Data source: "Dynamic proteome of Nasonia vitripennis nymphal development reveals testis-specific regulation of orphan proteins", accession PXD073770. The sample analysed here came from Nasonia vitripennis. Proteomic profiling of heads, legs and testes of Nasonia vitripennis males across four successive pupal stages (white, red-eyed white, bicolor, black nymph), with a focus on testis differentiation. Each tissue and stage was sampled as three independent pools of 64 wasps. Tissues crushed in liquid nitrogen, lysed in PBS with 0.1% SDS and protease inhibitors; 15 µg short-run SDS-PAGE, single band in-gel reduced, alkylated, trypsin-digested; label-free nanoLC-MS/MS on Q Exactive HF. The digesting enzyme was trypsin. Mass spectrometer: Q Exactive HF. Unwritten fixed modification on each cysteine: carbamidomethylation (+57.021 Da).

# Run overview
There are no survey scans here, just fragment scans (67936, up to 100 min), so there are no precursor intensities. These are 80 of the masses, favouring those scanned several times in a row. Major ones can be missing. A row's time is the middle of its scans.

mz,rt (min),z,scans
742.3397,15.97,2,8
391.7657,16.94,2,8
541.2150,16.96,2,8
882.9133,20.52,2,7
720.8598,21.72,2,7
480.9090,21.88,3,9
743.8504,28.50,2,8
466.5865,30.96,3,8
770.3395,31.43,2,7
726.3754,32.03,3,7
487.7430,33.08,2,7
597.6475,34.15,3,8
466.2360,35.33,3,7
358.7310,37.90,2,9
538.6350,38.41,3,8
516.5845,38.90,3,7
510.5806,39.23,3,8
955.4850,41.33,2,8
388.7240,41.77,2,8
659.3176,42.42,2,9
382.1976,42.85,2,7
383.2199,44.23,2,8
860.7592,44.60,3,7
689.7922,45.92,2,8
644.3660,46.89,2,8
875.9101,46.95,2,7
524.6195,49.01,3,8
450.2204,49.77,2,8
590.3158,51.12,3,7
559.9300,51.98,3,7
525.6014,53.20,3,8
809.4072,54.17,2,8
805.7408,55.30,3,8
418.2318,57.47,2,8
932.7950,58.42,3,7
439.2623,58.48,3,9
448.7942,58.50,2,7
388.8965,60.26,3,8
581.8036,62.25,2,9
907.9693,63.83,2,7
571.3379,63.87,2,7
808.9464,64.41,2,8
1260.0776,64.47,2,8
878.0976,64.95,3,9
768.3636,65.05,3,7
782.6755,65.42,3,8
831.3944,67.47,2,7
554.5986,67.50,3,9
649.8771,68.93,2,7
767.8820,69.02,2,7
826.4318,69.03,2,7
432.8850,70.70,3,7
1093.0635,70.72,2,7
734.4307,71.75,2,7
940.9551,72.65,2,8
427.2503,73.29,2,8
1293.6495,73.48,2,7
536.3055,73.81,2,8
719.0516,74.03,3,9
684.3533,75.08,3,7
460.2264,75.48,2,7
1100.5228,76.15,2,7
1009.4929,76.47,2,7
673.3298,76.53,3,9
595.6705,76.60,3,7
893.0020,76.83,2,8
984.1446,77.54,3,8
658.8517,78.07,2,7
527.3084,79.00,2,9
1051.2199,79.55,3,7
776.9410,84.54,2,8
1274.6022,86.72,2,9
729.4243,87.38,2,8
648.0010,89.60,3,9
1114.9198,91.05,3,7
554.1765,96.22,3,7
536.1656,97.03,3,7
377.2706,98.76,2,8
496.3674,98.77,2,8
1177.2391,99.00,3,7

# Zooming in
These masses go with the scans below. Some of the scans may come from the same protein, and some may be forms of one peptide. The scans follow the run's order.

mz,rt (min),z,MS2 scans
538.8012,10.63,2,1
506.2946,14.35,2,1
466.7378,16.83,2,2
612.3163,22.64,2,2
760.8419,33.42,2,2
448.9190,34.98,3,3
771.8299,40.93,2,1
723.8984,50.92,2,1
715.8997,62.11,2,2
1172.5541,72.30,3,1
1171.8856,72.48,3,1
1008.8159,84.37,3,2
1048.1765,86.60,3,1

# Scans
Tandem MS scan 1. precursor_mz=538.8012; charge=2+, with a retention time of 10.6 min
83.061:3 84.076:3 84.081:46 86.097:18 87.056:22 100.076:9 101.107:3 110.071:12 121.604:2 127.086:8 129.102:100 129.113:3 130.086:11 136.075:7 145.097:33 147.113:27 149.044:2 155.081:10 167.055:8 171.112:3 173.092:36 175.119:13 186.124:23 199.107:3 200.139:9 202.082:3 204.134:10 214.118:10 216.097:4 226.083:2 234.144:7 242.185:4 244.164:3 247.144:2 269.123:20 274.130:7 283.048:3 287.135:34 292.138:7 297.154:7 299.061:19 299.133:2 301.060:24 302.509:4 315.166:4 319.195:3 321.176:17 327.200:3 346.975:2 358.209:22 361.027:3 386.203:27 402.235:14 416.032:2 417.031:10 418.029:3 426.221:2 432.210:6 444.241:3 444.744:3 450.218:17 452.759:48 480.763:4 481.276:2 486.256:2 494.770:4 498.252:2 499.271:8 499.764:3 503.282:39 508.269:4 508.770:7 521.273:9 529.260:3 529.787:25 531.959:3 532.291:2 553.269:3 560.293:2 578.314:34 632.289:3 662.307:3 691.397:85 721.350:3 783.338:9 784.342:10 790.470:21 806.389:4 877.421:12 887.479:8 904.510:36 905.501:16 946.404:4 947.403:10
Peak labels: 84.081 K-NH3 immonium, 86.097 L/I immonium, 87.056 N immonium, 101.107 K immonium, 129.102 y1-H2O, 130.086 y1-NH3, 145.097 a2, 147.113 y1, 155.081 b2-H2O, 173.092 b2, 186.124 NV-CO internal, 214.118 NV internal, 216.097 TN internal, 234.144 y2, 242.185 IK internal, 269.123 b3-H2O, 287.135 b3, 297.154 TNV-H2O internal, 315.166 TNV internal, 321.176 y3, 327.200 NVI internal, 358.209 a4, 386.203 b4, 432.210 y4-H2O, 444.241 y8-NH3(2+), 444.744 y8-NH3(2+) 13C, 450.218 y4, 452.759 y8(2+), 481.276 b5-H2O, 494.770 y9-NH3(2+), 503.282 y9(2+), 578.314 y5, 691.397 y6, 790.470 y7, 887.479 y8-NH3, 904.510 y8
First choice: ATNVIKESSK
Match probability: 99%

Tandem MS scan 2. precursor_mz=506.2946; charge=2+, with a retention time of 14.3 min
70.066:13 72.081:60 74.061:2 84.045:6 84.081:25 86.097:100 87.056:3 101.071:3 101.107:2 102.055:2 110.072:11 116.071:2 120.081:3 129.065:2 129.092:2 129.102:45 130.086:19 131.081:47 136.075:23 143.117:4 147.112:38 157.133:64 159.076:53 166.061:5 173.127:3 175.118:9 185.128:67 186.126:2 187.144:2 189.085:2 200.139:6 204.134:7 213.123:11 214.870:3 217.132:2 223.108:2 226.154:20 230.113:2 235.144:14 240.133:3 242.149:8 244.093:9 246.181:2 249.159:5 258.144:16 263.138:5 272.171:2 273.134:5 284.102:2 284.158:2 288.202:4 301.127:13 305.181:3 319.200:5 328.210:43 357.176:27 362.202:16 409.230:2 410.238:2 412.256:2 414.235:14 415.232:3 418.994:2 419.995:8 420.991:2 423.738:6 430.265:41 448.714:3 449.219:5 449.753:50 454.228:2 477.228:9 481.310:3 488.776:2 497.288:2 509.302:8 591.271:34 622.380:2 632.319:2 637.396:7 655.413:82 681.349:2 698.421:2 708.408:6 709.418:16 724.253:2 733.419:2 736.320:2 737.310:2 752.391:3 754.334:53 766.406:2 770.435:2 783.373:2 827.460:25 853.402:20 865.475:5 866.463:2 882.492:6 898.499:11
Peak labels: 70.066 P immonium, 72.081 V immonium, 84.081 K-NH3 immonium, 86.097 L/I immonium, 101.071 AG-CO internal, 101.107 K immonium, 129.065 AG internal, 129.102 y1-H2O, 130.086 y1-NH3, 147.112 y1, 157.133 a2, 185.128 b2, 226.154 PK internal, 242.149 b3, 244.093 AGD internal, 246.181 y2, 284.158 PSV internal, 328.210 y6(2+), 357.176 b4, 410.238 PKPS internal, 412.256 y4-H2O, 414.235 y8(2+), 430.265 y4, 449.753 y9(2+), 454.228 b5, 497.288 precursor-H2O(2+), 637.396 y6-H2O, 655.413 y6, 766.406 b8, 770.435 y7, 827.460 y8, 865.475 b9, 898.499 y9
First choice: LAGDPKPSVK
Match probability: 99%
Another precursor seems to contribute: SAVYNDGTGK [z=2] - 159.076 b2, 204.134 y2, 258.144 b3, 305.181 y3, 362.202 y4, 477.228 y5, 591.271 y6, 754.334 y7, 853.402 y8

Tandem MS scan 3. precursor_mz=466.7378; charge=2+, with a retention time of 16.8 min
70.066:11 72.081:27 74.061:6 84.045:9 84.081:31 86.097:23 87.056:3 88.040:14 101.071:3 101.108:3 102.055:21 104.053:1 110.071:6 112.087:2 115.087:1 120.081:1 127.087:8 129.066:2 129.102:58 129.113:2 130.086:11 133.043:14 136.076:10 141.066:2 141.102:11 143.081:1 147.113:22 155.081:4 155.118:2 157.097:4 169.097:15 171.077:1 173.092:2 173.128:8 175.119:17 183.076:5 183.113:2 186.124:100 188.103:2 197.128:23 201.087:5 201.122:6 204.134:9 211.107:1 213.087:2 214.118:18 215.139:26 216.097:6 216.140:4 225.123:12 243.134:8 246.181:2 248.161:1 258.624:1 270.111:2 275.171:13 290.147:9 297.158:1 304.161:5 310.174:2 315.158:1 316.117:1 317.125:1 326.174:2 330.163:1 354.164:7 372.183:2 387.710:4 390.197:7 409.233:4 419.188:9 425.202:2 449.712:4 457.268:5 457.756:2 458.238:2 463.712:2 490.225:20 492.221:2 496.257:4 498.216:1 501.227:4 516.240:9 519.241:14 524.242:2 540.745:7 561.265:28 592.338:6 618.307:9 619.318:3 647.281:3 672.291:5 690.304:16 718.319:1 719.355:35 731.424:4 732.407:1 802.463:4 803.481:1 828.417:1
Peak labels: 72.081 V immonium, 74.061 T immonium, 84.045 E-H2O immonium, 84.081 K-NH3 immonium, 87.056 a1, 88.040 D immonium, 101.108 K immonium, 102.055 E immonium, 129.102 y1-H2O, 130.086 y1-NH3, 147.113 y1, 186.124 a2, 204.134 y2, 214.118 b2, 275.171 y3, 297.158 b3-H2O, 330.163 TVE internal, 372.183 y4-H2O, 390.197 y4, 501.227 y5-H2O, 519.241 y5, 618.307 y6, 719.355 y7
First choice: NVTVEDAGK
Match probability: 99%
Another precursor seems to contribute: ELEAAEDR [z=2] - 175.119 y1, 243.134 b2, 290.147 y2, 419.188 y3, 490.225 y4, 561.265 y5, 690.304 y6

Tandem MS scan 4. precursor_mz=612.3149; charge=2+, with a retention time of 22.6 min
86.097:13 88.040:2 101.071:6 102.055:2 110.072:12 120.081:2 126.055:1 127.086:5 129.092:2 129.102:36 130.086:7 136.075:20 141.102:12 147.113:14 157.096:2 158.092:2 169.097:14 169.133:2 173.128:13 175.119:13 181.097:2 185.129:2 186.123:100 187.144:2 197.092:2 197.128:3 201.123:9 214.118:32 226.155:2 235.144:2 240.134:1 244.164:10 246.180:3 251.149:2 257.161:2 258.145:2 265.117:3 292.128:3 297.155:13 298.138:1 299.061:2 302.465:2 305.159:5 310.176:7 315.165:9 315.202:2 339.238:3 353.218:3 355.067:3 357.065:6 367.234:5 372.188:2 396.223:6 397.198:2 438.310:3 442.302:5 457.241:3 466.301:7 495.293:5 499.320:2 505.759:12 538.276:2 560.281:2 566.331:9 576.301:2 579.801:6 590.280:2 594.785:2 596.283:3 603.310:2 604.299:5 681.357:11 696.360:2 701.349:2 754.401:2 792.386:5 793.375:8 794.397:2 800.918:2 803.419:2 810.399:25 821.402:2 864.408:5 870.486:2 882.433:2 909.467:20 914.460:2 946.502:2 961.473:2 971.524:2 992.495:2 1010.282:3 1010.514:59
Relative to scan 3, this peptide measures about 291.15 Da heavier. Shared peaks include that scan's b2 and y1. Shifted by that mass: scan 3's y2 to 495.293 (y4 here), y3 to 566.331 (y5 here), y4 to 681.357 (y6 here), y5 to 810.399 (y7 here), y6 to 909.467 (y8 here).
Peak labels: 88.040 D immonium, 102.055 E immonium, 129.102 y1-H2O, 130.086 y1-NH3, 136.075 Y immonium, 147.113 y1, 173.128 VT-CO internal, 186.123 a2, 197.092 b2-NH3, 201.123 VT internal, 214.118 b2, 257.161 AGK internal, 297.155 b3-H2O, 298.138 b3-NH3, 310.176 y2, 315.165 b3, 372.188 DAGK internal, 396.223 b4-H2O, 495.293 y4, 505.759 y9(2+), 566.331 y5, 603.310 precursor-H2O(2+), 681.357 y6, 792.386 y7-H2O, 793.375 y7-NH3, 810.399 y7, 909.467 y8, 914.460 b9, 992.495 y9-H2O, 1010.514 y9
First choice: NVTVEDAGKYK
Match probability: 99%

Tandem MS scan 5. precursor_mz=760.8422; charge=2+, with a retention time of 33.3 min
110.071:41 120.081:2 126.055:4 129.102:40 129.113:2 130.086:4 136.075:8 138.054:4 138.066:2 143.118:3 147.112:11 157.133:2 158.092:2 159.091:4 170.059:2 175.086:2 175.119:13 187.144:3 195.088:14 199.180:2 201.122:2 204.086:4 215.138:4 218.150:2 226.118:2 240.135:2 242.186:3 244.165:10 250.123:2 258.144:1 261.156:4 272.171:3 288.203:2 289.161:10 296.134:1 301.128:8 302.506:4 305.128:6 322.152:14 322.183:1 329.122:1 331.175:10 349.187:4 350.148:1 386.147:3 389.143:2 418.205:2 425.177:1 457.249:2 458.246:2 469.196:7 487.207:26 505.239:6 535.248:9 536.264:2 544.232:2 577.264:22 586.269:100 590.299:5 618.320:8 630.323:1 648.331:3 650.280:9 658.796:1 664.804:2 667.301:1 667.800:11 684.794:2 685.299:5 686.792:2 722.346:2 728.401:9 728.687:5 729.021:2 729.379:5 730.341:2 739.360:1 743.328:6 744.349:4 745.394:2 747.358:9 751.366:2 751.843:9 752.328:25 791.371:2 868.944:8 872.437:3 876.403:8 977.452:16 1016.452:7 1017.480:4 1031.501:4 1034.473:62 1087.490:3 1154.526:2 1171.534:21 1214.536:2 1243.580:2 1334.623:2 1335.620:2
Peak labels: 110.071 H immonium, 129.113 R immonium, 136.075 Y immonium, 158.092 y1-NH3, 159.091 W immonium, 175.119 y1, 195.088 HG internal, 201.122 LS internal, 289.161 y3, 296.134 HGT internal, 301.128 YH internal, 322.152 a2, 350.148 b2, 418.205 y4, 425.177 HGTE internal, 469.196 b3-H2O, 487.207 b3, 505.239 y5, 544.232 b4, 577.264 y11-H2O(2+), 586.269 y11(2+), 618.320 y6, 658.796 y12-H2O(2+), 667.800 y12(2+), 730.341 y7-NH3, 747.358 y7, 751.843 precursor-H2O(2+), 752.328 precursor-NH3(2+), 876.403 y8, 977.452 y9, 1016.452 b8, 1034.473 y10, 1171.534 y11
First choice: WYHGTEELSEGGR
Match probability: 99%

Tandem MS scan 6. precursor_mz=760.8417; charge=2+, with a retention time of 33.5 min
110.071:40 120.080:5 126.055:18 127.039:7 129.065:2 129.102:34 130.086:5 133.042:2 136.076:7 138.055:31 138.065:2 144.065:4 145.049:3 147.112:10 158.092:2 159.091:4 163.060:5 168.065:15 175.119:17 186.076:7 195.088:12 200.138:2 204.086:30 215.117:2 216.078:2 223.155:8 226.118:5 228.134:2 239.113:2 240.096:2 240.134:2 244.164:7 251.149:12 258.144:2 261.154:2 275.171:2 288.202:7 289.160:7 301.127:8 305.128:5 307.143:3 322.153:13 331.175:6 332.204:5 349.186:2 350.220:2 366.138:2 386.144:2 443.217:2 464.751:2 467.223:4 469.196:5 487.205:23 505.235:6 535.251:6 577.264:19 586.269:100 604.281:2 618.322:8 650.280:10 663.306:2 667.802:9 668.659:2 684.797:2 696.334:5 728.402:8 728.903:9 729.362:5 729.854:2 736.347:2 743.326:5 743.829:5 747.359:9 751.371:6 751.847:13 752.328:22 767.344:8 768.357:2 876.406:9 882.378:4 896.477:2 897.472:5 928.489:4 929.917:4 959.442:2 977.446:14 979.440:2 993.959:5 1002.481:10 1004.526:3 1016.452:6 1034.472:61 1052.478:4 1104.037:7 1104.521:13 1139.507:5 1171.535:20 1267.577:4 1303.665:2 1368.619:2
Same precursor as scan 5 and at about the same time. Recurring here: scan 5's y6, y7, y8, y9, y10, y11, y11(2+) and y12(2+).
Peak labels: 110.071 H immonium, 136.076 Y immonium, 158.092 y1-NH3, 159.091 W immonium, 175.119 y1, 195.088 HG internal, 215.117 y2-NH3, 289.160 y3, 301.127 YH internal, 322.153 a2, 469.196 b3-H2O, 487.205 b3, 505.235 y5, 577.264 y11-H2O(2+), 586.269 y11(2+), 618.322 y6, 667.802 y12(2+), 729.362 y7-H2O, 747.359 y7, 751.847 precursor-H2O(2+), 752.328 precursor-NH3(2+), 876.406 y8, 959.442 y9-H2O, 977.446 y9, 1016.452 b8, 1034.472 y10, 1171.535 y11
First choice: WYHGTEELSEGGR
Match probability: 99%

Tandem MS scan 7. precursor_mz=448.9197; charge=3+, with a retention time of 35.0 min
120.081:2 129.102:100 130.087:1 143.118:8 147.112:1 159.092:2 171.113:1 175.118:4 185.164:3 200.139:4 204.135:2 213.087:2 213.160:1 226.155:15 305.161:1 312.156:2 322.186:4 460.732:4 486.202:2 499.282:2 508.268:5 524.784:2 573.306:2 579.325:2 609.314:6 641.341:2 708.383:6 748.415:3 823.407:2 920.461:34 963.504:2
Peak labels: 120.081 F immonium, 159.092 W immonium, 175.118 y1, 200.139 b2, 305.161 y4(2+), 312.156 PDV internal, 322.186 y2, 460.732 y7(2+), 508.268 y3, 524.784 y8(2+), 573.306 y9(2+), 609.314 y4, 708.383 y5, 823.407 y6, 920.461 y7
First choice: AKPKPDVTWFR
Match probability: 99%

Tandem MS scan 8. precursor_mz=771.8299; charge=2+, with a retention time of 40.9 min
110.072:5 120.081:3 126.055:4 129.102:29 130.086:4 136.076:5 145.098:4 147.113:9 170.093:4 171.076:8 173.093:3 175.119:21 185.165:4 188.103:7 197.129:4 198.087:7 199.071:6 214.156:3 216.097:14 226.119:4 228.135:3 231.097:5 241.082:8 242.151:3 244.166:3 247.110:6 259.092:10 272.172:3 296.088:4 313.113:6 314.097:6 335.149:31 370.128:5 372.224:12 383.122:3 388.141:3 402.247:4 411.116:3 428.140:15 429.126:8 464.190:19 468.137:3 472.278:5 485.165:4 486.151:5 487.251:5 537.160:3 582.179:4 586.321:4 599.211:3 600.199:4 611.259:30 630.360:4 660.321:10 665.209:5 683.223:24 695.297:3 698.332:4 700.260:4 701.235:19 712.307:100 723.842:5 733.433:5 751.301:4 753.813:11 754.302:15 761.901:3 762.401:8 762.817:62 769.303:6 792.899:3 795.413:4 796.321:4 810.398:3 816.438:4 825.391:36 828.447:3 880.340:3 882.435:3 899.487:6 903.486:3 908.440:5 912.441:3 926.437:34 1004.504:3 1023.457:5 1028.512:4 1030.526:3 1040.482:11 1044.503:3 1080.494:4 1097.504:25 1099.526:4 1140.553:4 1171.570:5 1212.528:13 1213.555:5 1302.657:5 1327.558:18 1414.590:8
Peak labels: 120.081 F immonium, 175.119 y1, 188.103 a2, 198.087 b2-H2O, 199.071 b2-NH3, 216.097 b2, 313.113 b3-H2O, 314.097 b3-NH3, 335.149 y2, 428.140 b4-H2O, 429.126 b4-NH3, 464.190 y3, 485.165 b5-H2O, 486.151 b5-NH3, 611.259 y4, 701.235 b7-NH3, 712.307 y5, 762.817 precursor-H2O(2+), 825.391 y6, 926.437 y7, 1023.457 y8-NH3, 1040.482 y8, 1097.504 y9, 1212.528 y10, 1327.558 y11, 1414.590 y12
First choice: QSDDGNTITFECR
Match probability: 99%

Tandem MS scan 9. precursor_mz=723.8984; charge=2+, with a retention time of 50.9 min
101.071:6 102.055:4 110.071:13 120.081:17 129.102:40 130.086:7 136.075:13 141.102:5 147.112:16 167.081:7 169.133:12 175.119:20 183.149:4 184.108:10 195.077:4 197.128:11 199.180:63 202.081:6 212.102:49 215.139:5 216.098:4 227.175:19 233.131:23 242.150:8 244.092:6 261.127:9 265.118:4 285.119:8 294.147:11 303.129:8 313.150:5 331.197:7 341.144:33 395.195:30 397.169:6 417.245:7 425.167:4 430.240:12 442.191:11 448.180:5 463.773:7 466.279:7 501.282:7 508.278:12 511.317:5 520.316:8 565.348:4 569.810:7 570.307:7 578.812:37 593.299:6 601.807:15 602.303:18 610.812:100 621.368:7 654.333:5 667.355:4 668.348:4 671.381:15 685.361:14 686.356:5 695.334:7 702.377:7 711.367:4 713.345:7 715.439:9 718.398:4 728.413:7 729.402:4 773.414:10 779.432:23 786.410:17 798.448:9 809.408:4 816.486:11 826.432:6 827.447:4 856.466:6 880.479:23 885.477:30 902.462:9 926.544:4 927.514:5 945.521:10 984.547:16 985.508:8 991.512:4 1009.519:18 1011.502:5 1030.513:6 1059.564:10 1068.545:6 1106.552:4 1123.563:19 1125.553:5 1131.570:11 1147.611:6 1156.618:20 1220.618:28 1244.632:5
Peak labels: 102.055 E immonium, 129.102 y1-H2O, 130.086 y1-NH3, 147.112 y1, 199.180 a2, 227.175 b2, 294.147 y2, 331.197 y3-CH4SO, 341.144 PNE internal, 395.195 y3, 442.191 PNET internal, 508.278 y4, 578.812 y11-CH4SO(2+), 601.807 y11-H2O(2+), 602.303 y11-NH3(2+), 610.812 y11(2+), 621.368 y5, 667.355 y12(2+), 779.432 y7, 809.408 b8-NH3, 816.486 y8-CH4SO, 826.432 b8, 880.479 y8, 945.521 y9-CH4SO, 991.512 y9-H2O, 1009.519 y9, 1059.564 y10-CH4SO, 1123.563 y10, 1156.618 y11-CH4SO, 1220.618 y11
First choice: IIPNETGTLITM(+15.99)K
Match probability: 99%

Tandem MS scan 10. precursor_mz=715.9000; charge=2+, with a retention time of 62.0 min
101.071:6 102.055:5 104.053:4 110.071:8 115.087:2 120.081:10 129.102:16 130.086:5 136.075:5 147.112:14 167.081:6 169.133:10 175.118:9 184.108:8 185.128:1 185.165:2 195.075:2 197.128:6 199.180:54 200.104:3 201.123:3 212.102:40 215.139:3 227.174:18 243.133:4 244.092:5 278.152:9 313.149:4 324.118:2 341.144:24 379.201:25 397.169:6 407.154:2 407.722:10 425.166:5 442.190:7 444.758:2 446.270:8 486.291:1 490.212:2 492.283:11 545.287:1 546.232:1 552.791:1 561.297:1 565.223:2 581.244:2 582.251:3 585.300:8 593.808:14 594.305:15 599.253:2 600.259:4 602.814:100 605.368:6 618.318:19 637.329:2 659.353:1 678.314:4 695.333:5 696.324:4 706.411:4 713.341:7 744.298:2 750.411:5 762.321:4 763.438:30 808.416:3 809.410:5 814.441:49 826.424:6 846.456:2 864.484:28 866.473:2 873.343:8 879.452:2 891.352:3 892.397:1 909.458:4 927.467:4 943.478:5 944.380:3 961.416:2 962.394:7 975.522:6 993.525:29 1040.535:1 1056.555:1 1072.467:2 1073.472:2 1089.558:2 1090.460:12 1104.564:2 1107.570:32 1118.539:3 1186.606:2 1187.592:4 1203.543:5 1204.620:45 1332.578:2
Compared with scan 9, the neutral mass is about 16.00 Da lighter. The peaks in common include scan 9's b2, b8 and y1. Shifted by that mass: scan 9's y2 to 278.152, y3 to 379.201, y4 to 492.283, y5 to 605.368, y7 to 763.438.
Peak labels: 102.055 E immonium, 104.053 M immonium, 129.102 y1-H2O, 130.086 y1-NH3, 147.112 y1, 184.108 PN-CO internal, 197.128 TL-H2O internal, 199.180 a2, 212.102 PN internal, 215.139 TL internal, 227.174 b2, 278.152 y2, 341.144 PNE internal, 379.201 y3, 442.190 PNET internal, 492.283 y4, 545.287 y10-H2O(2+), 593.808 y11-H2O(2+), 594.305 y11-NH3(2+), 600.259 PNETGT internal, 602.814 y11(2+), 605.368 y5, 659.353 y12(2+), 706.411 y6, 763.438 y7, 808.416 b8-H2O, 826.424 b8, 864.484 y8, 975.522 y9-H2O, 993.525 y9, 1089.558 y10-H2O, 1107.570 y10, 1186.606 y11-H2O, 1187.592 y11-NH3, 1204.620 y11
First choice: IIPNETGTLITMK
Match probability: 99%
Another precursor seems to contribute: EGGFAHYEAQLEPVGDASLR [z=3] - 175.118 y1, 244.092 b3, 446.270 y4, 561.297 y5, 599.253 b6, 618.318 y6, 762.321 b7, 814.441 y8, 943.478 y9, 962.394 b9, 1090.460 b10, 1203.543 b11, 1332.578 b12

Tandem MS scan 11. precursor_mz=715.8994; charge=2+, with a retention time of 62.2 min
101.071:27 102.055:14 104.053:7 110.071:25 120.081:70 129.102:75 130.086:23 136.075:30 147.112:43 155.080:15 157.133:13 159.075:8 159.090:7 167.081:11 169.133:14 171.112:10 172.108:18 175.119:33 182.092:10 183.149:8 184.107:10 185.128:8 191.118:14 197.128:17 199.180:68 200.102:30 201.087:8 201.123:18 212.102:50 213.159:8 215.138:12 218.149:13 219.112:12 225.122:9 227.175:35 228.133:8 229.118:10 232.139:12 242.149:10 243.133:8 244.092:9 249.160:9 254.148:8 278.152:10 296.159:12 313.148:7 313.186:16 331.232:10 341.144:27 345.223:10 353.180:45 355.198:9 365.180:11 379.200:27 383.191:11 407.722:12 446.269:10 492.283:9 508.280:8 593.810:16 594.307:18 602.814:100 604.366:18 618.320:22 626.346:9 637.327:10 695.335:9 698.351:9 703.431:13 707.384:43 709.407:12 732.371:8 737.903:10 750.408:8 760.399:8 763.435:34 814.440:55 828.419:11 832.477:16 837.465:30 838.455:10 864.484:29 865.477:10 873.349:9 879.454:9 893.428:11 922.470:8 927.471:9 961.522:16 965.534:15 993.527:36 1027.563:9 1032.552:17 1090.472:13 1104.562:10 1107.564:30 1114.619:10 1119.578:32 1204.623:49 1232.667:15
Same precursor as scan 10 and at about the same time. Shared peaks include scan 10's y3, y4, y7, y8, y9, y10, y11 and y11(2+).
Peak labels: 102.055 E immonium, 104.053 M immonium, 129.102 y1-H2O, 130.086 y1-NH3, 147.112 y1, 199.180 a2, 227.175 b2, 278.152 y2, 341.144 PNE internal, 379.200 y3, 492.283 y4, 593.810 y11-H2O(2+), 594.307 y11-NH3(2+), 602.814 y11(2+), 707.384 precursor-NH3(2+), 763.435 y7, 864.484 y8, 993.527 y9, 1107.564 y10, 1204.623 y11
First choice: IIPNETGTLITMK
Match probability: 99%
Another precursor seems to contribute: EGGFAHYEAQLEPVGDASLR [z=3] - 175.119 y1, 244.092 b3, 446.269 y4, 618.320 y6, 814.440 y8

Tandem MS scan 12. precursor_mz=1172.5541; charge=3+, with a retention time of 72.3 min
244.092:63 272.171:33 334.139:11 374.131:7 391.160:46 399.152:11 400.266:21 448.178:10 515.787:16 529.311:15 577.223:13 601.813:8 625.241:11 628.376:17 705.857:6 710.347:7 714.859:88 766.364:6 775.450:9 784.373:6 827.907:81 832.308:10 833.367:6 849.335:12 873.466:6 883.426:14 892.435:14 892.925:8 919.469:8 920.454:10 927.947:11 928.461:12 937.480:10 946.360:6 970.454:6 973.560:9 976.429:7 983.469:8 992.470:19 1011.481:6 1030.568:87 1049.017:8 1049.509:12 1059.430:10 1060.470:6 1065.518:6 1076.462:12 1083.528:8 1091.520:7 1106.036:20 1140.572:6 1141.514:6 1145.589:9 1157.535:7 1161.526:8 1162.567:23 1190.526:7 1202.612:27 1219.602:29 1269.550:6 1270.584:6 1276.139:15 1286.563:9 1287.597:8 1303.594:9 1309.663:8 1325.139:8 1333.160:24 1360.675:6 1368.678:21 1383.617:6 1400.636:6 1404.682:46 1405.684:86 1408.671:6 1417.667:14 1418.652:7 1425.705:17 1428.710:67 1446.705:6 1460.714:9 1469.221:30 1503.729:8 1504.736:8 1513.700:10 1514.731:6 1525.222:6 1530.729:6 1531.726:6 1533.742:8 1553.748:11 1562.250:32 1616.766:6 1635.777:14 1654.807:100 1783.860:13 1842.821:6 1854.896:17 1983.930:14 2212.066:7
Peak labels: 244.092 b2, 272.171 y2, 334.139 EFG internal, 374.131 b3-NH3, 391.160 b3, 399.152 PEGD internal, 400.266 y3, 448.178 b4, 515.787 y9(2+), 529.311 y4, 577.223 b5, 601.813 y11(2+), 628.376 y5, 705.857 y13-H2O(2+), 714.859 y13(2+), 775.450 y6, 827.907 y15(2+), 832.308 b8-NH3, 849.335 b8, 883.426 y16-H2O(2+), 892.435 y16(2+), 927.947 y17(2+), 946.360 b9-NH3, 973.560 y8, 983.469 y18-H2O(2+), 992.470 y18(2+), 1030.568 y9, 1049.017 y19(2+), 1059.430 b10-NH3, 1076.462 b10, 1106.036 y20(2+), 1145.589 y10, 1162.567 y21(2+), 1190.526 b11, 1202.612 y11, 1219.602 y22(2+), 1276.139 y23(2+), 1286.563 b12-NH3, 1303.594 b12, 1333.160 y24(2+), 1368.678 y25(2+), 1425.705 y26(2+), 1428.710 y13, 1460.714 y27-NH3(2+), 1469.221 y27(2+), 1513.700 b14-NH3, 1525.222 y28-NH3(2+), 1530.729 b14, 1531.726 b14 13C, 1533.742 y28(2+), 1553.748 y29-NH3(2+), 1562.250 y29(2+), 1635.777 y30(2+), 1654.807 y15, 1783.860 y16, 1842.821 b17-NH3, 1854.896 y17, 1983.930 y18
First choice: NEFGESNANLNLNIEAEPEPEGDGPTFVEKPR isolated at M+2
Match probability: 99%

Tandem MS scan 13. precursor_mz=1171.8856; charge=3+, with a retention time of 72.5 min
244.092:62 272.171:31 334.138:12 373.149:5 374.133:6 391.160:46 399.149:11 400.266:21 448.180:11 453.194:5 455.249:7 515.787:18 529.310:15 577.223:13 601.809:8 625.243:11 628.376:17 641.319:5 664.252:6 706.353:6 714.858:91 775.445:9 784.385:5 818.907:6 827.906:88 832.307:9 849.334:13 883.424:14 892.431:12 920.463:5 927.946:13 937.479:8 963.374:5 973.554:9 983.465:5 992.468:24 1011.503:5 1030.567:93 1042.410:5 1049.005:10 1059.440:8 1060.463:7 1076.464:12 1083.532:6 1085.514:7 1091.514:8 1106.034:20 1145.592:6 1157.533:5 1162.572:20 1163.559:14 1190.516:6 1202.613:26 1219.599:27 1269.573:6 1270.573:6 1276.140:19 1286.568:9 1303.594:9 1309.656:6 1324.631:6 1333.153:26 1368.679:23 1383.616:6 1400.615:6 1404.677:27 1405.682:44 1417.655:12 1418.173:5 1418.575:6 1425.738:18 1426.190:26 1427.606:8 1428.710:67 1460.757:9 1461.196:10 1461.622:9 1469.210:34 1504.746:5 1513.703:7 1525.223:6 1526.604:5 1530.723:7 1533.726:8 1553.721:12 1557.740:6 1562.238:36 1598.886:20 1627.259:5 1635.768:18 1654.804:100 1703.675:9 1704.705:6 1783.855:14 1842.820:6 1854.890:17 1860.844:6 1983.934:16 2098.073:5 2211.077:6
Peak labels: 244.092 b2, 272.171 y2, 334.138 EFG internal, 373.149 b3-H2O, 374.133 b3-NH3, 391.160 b3, 399.149 PEGD internal, 400.266 y3, 448.180 b4, 453.194 EPEP internal, 515.787 y9(2+), 529.310 y4, 577.223 b5, 601.809 y11(2+), 625.243 PEPEGD internal, 628.376 y5, 664.252 b6, 706.353 y13-NH3(2+), 714.858 y13(2+), 775.445 y6, 818.907 y15-H2O(2+), 827.906 y15(2+), 832.307 b8-NH3, 849.334 b8, 883.424 y16-H2O(2+), 892.431 y16(2+), 927.946 y17(2+), 963.374 b9, 973.554 y8, 983.465 y18-H2O(2+), 992.468 y18(2+), 1030.567 y9, 1049.005 y19(2+), 1059.440 b10-NH3, 1076.464 b10, 1106.034 y20(2+), 1145.592 y10, 1162.572 y21(2+), 1190.516 b11, 1202.613 y11, 1219.599 y22(2+), 1276.140 y23(2+), 1286.568 b12-NH3, 1303.594 b12, 1324.631 y24-NH3(2+), 1333.153 y24(2+), 1368.679 y25(2+), 1400.615 b13-NH3, 1417.655 b13, 1428.710 y13, 1469.210 y27(2+), 1513.703 b14-NH3, 1525.223 y28-NH3(2+), 1530.723 b14, 1533.726 y28(2+), 1553.721 y29-NH3(2+), 1557.740 y14, 1562.238 y29(2+), 1627.259 y30-NH3(2+), 1635.768 y30(2+), 1654.804 y15, 1783.855 y16, 1842.820 b17-NH3, 1854.890 y17, 1983.934 y18, 2211.077 y20
First choice: NEFGESNANLNLNIEAEPEPEGDGPTFVEKPR
Match probability: 99%

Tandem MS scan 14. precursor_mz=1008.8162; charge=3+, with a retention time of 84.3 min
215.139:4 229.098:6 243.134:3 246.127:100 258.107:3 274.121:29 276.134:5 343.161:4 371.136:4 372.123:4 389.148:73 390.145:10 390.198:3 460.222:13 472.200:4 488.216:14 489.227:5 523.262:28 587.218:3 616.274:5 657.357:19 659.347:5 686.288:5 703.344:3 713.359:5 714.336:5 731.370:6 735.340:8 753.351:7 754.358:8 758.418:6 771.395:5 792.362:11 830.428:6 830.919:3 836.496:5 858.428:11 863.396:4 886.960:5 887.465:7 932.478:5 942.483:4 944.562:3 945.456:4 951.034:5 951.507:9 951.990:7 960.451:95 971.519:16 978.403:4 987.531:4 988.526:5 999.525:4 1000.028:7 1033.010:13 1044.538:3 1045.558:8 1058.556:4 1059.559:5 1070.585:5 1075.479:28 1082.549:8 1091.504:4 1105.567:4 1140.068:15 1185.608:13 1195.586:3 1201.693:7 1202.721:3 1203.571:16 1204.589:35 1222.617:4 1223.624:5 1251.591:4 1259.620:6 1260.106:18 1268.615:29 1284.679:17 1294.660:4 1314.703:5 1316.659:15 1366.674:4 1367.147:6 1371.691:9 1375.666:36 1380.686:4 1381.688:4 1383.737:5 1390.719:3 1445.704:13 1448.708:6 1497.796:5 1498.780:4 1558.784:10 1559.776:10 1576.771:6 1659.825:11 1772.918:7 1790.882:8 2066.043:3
Peak labels: 215.139 LT internal, 243.134 EL internal, 246.127 a2, 258.107 QE internal, 274.121 b2, 343.161 DVQ internal, 371.136 b3-H2O, 389.148 b3, 460.222 a4, 472.200 DVQE internal, 488.216 b4, 523.262 y5, 616.274 b5, 735.340 y7, 792.362 y8, 863.396 y9, 886.960 y17(2+), 887.465 y17(2+) 13C, 942.483 y18-H2O(2+), 960.451 y10, 1033.010 y19(2+), 1075.479 y11, 1082.549 y20(2+), 1140.068 y21(2+), 1195.586 y22-H2O(2+), 1203.571 y12, 1204.589 y22(2+), 1260.106 y23-NH3(2+), 1268.615 y23(2+), 1316.659 y13, 1367.147 y25-NH3(2+), 1375.666 y25(2+), 1445.704 y14, 1558.784 y15, 1559.776 y15 13C, 1659.825 y16, 1772.918 y17
First choice: CIDVQEDVYELTLELKDPAGPDGGAYR isolated at M+1
Match probability: 99%

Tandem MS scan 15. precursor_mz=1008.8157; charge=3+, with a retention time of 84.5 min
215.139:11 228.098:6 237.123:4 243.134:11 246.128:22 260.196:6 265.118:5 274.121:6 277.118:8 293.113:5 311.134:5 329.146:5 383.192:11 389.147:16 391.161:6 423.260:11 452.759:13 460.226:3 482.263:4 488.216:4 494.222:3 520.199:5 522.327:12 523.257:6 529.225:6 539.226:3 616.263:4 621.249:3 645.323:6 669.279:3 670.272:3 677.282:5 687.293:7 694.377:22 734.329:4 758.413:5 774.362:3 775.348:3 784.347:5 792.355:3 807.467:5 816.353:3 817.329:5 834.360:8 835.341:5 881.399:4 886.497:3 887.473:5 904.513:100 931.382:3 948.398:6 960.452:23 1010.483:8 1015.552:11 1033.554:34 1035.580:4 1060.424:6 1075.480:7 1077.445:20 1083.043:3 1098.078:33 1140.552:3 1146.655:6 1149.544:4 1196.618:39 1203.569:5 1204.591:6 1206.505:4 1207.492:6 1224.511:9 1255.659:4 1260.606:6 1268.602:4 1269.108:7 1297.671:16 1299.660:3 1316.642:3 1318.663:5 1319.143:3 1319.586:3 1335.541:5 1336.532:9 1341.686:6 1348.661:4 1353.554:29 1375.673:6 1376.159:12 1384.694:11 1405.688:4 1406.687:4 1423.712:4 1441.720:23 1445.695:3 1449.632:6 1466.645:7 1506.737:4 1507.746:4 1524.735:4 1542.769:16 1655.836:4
Peak labels: 246.128 a2, 274.121 b2, 311.134 y6-NH3(2+), 389.147 b3, 488.216 b4, 523.257 y5, 774.362 y8-H2O, 775.348 y8-NH3, 792.355 y8, 960.452 y10, 1075.480 y11, 1203.569 y12, 1204.591 y22(2+), 1268.602 y23(2+), 1269.108 y23(2+) 13C, 1316.642 y13, 1375.673 y25(2+), 1423.712 y26-NH3(2+), 1445.695 y14
First choice: CIDVQEDVYELTLELKDPAGPDGGAYR isolated at M+1
Match probability: 85%

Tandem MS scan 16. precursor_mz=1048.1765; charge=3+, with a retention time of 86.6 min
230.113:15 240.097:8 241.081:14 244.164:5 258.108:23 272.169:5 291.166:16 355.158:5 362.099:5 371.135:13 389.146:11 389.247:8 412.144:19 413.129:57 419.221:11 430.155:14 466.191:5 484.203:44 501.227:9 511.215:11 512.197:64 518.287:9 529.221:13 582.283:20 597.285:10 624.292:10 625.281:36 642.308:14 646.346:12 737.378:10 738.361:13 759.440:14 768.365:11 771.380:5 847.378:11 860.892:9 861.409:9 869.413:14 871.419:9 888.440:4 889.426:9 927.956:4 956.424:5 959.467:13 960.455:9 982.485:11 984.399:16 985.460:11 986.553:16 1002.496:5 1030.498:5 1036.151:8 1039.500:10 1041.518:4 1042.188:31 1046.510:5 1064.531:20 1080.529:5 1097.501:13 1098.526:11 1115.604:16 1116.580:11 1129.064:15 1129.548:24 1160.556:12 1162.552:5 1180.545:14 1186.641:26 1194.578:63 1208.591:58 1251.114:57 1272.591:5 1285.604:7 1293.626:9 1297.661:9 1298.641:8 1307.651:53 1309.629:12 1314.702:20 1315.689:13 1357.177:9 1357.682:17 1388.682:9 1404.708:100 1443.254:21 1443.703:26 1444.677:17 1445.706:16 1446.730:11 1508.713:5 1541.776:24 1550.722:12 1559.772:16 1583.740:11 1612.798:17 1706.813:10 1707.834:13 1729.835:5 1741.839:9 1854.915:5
Peak labels: 230.113 a2, 240.097 b2-H2O, 241.081 b2-NH3, 258.108 b2, 291.166 y3, 412.144 b4-H2O, 413.129 b4-NH3, 419.221 y4, 430.155 b4, 501.227 a5, 511.215 b5-H2O, 512.197 b5-NH3, 529.221 b5, 582.283 y5, 624.292 b6-H2O, 625.281 b6-NH3, 642.308 b6, 737.378 b7-H2O, 738.361 b7-NH3, 768.365 y6, 771.380 y13(2+), 860.892 b15-H2O(2+), 861.409 b15-NH3(2+), 869.413 y7, 871.419 y15(2+), 927.956 y16(2+), 959.467 b17-NH3(2+), 982.485 y8, 1042.188 precursor-H2O(3+), 1064.531 y18(2+), 1129.064 y19(2+), 1194.578 y20(2+), 1208.591 y10, 1251.114 y21(2+), 1272.591 b22-NH3(2+), 1298.641 y22-H2O(2+), 1307.651 y11, 1357.177 y23(2+), 1357.682 y23(2+) 13C, 1404.708 y12, 1541.776 y13, 1583.740 b14-H2O, 1612.798 y14, 1741.839 y15, 1854.915 y16
First choice: QEGDVLIMECILEAHPVPEITWYQGSK
Match probability: 99%

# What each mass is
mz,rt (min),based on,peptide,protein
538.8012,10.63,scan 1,ATNVIKESSK,non-specific serine/threonine protein kinase (A0A7M7T6N7)
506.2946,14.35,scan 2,LAGDPKPSVK,non-specific serine/threonine protein kinase (A0A7M7T6N7)
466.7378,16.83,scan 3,NVTVEDAGK,non-specific serine/threonine protein kinase (A0A7M7T6N7)
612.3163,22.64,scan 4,NVTVEDAGKYK,non-specific serine/threonine protein kinase (A0A7M7T6N7)
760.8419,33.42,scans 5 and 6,WYHGTEELSEGGR,non-specific serine/threonine protein kinase (A0A7M7T6N7)
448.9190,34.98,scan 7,AKPKPDVTWFR,non-specific serine/threonine protein kinase (A0A7M7T6N7)
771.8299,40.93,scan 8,QSDDGNTITFECR,non-specific serine/threonine protein kinase (A0A7M7T6N7)
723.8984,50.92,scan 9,IIPNETGTLITM(+15.99)K,non-specific serine/threonine protein kinase (A0A7M7T6N7)
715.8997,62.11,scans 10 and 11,IIPNETGTLITMK,non-specific serine/threonine protein kinase (A0A7M7T6N7)
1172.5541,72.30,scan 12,NEFGESNANLNLNIEAEPEPEGDGPTFVEKPR isolated at M+2,non-specific serine/threonine protein kinase (A0A7M7T6N7)
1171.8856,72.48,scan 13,NEFGESNANLNLNIEAEPEPEGDGPTFVEKPR,non-specific serine/threonine protein kinase (A0A7M7T6N7)
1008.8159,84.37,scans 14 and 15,CIDVQEDVYELTLELKDPAGPDGGAYR isolated at M+1,non-specific serine/threonine protein kinase (A0A7M7T6N7)
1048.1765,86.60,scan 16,QEGDVLIMECILEAHPVPEITWYQGSK,non-specific serine/threonine protein kinase (A0A7M7T6N7)

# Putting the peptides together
- Scans 1, 2, 3, 4, 5, 6, 7, 8, 9, 10, 11, 12, 13, 14, 15 and 16: 11 peptides of non-specific serine/threonine protein kinase (A0A7M7T6N7). These scans cover residues 184-194, 236-271, 344-370, 445-457, 462-482, 487-513 and 518-549 of its 9453 residues.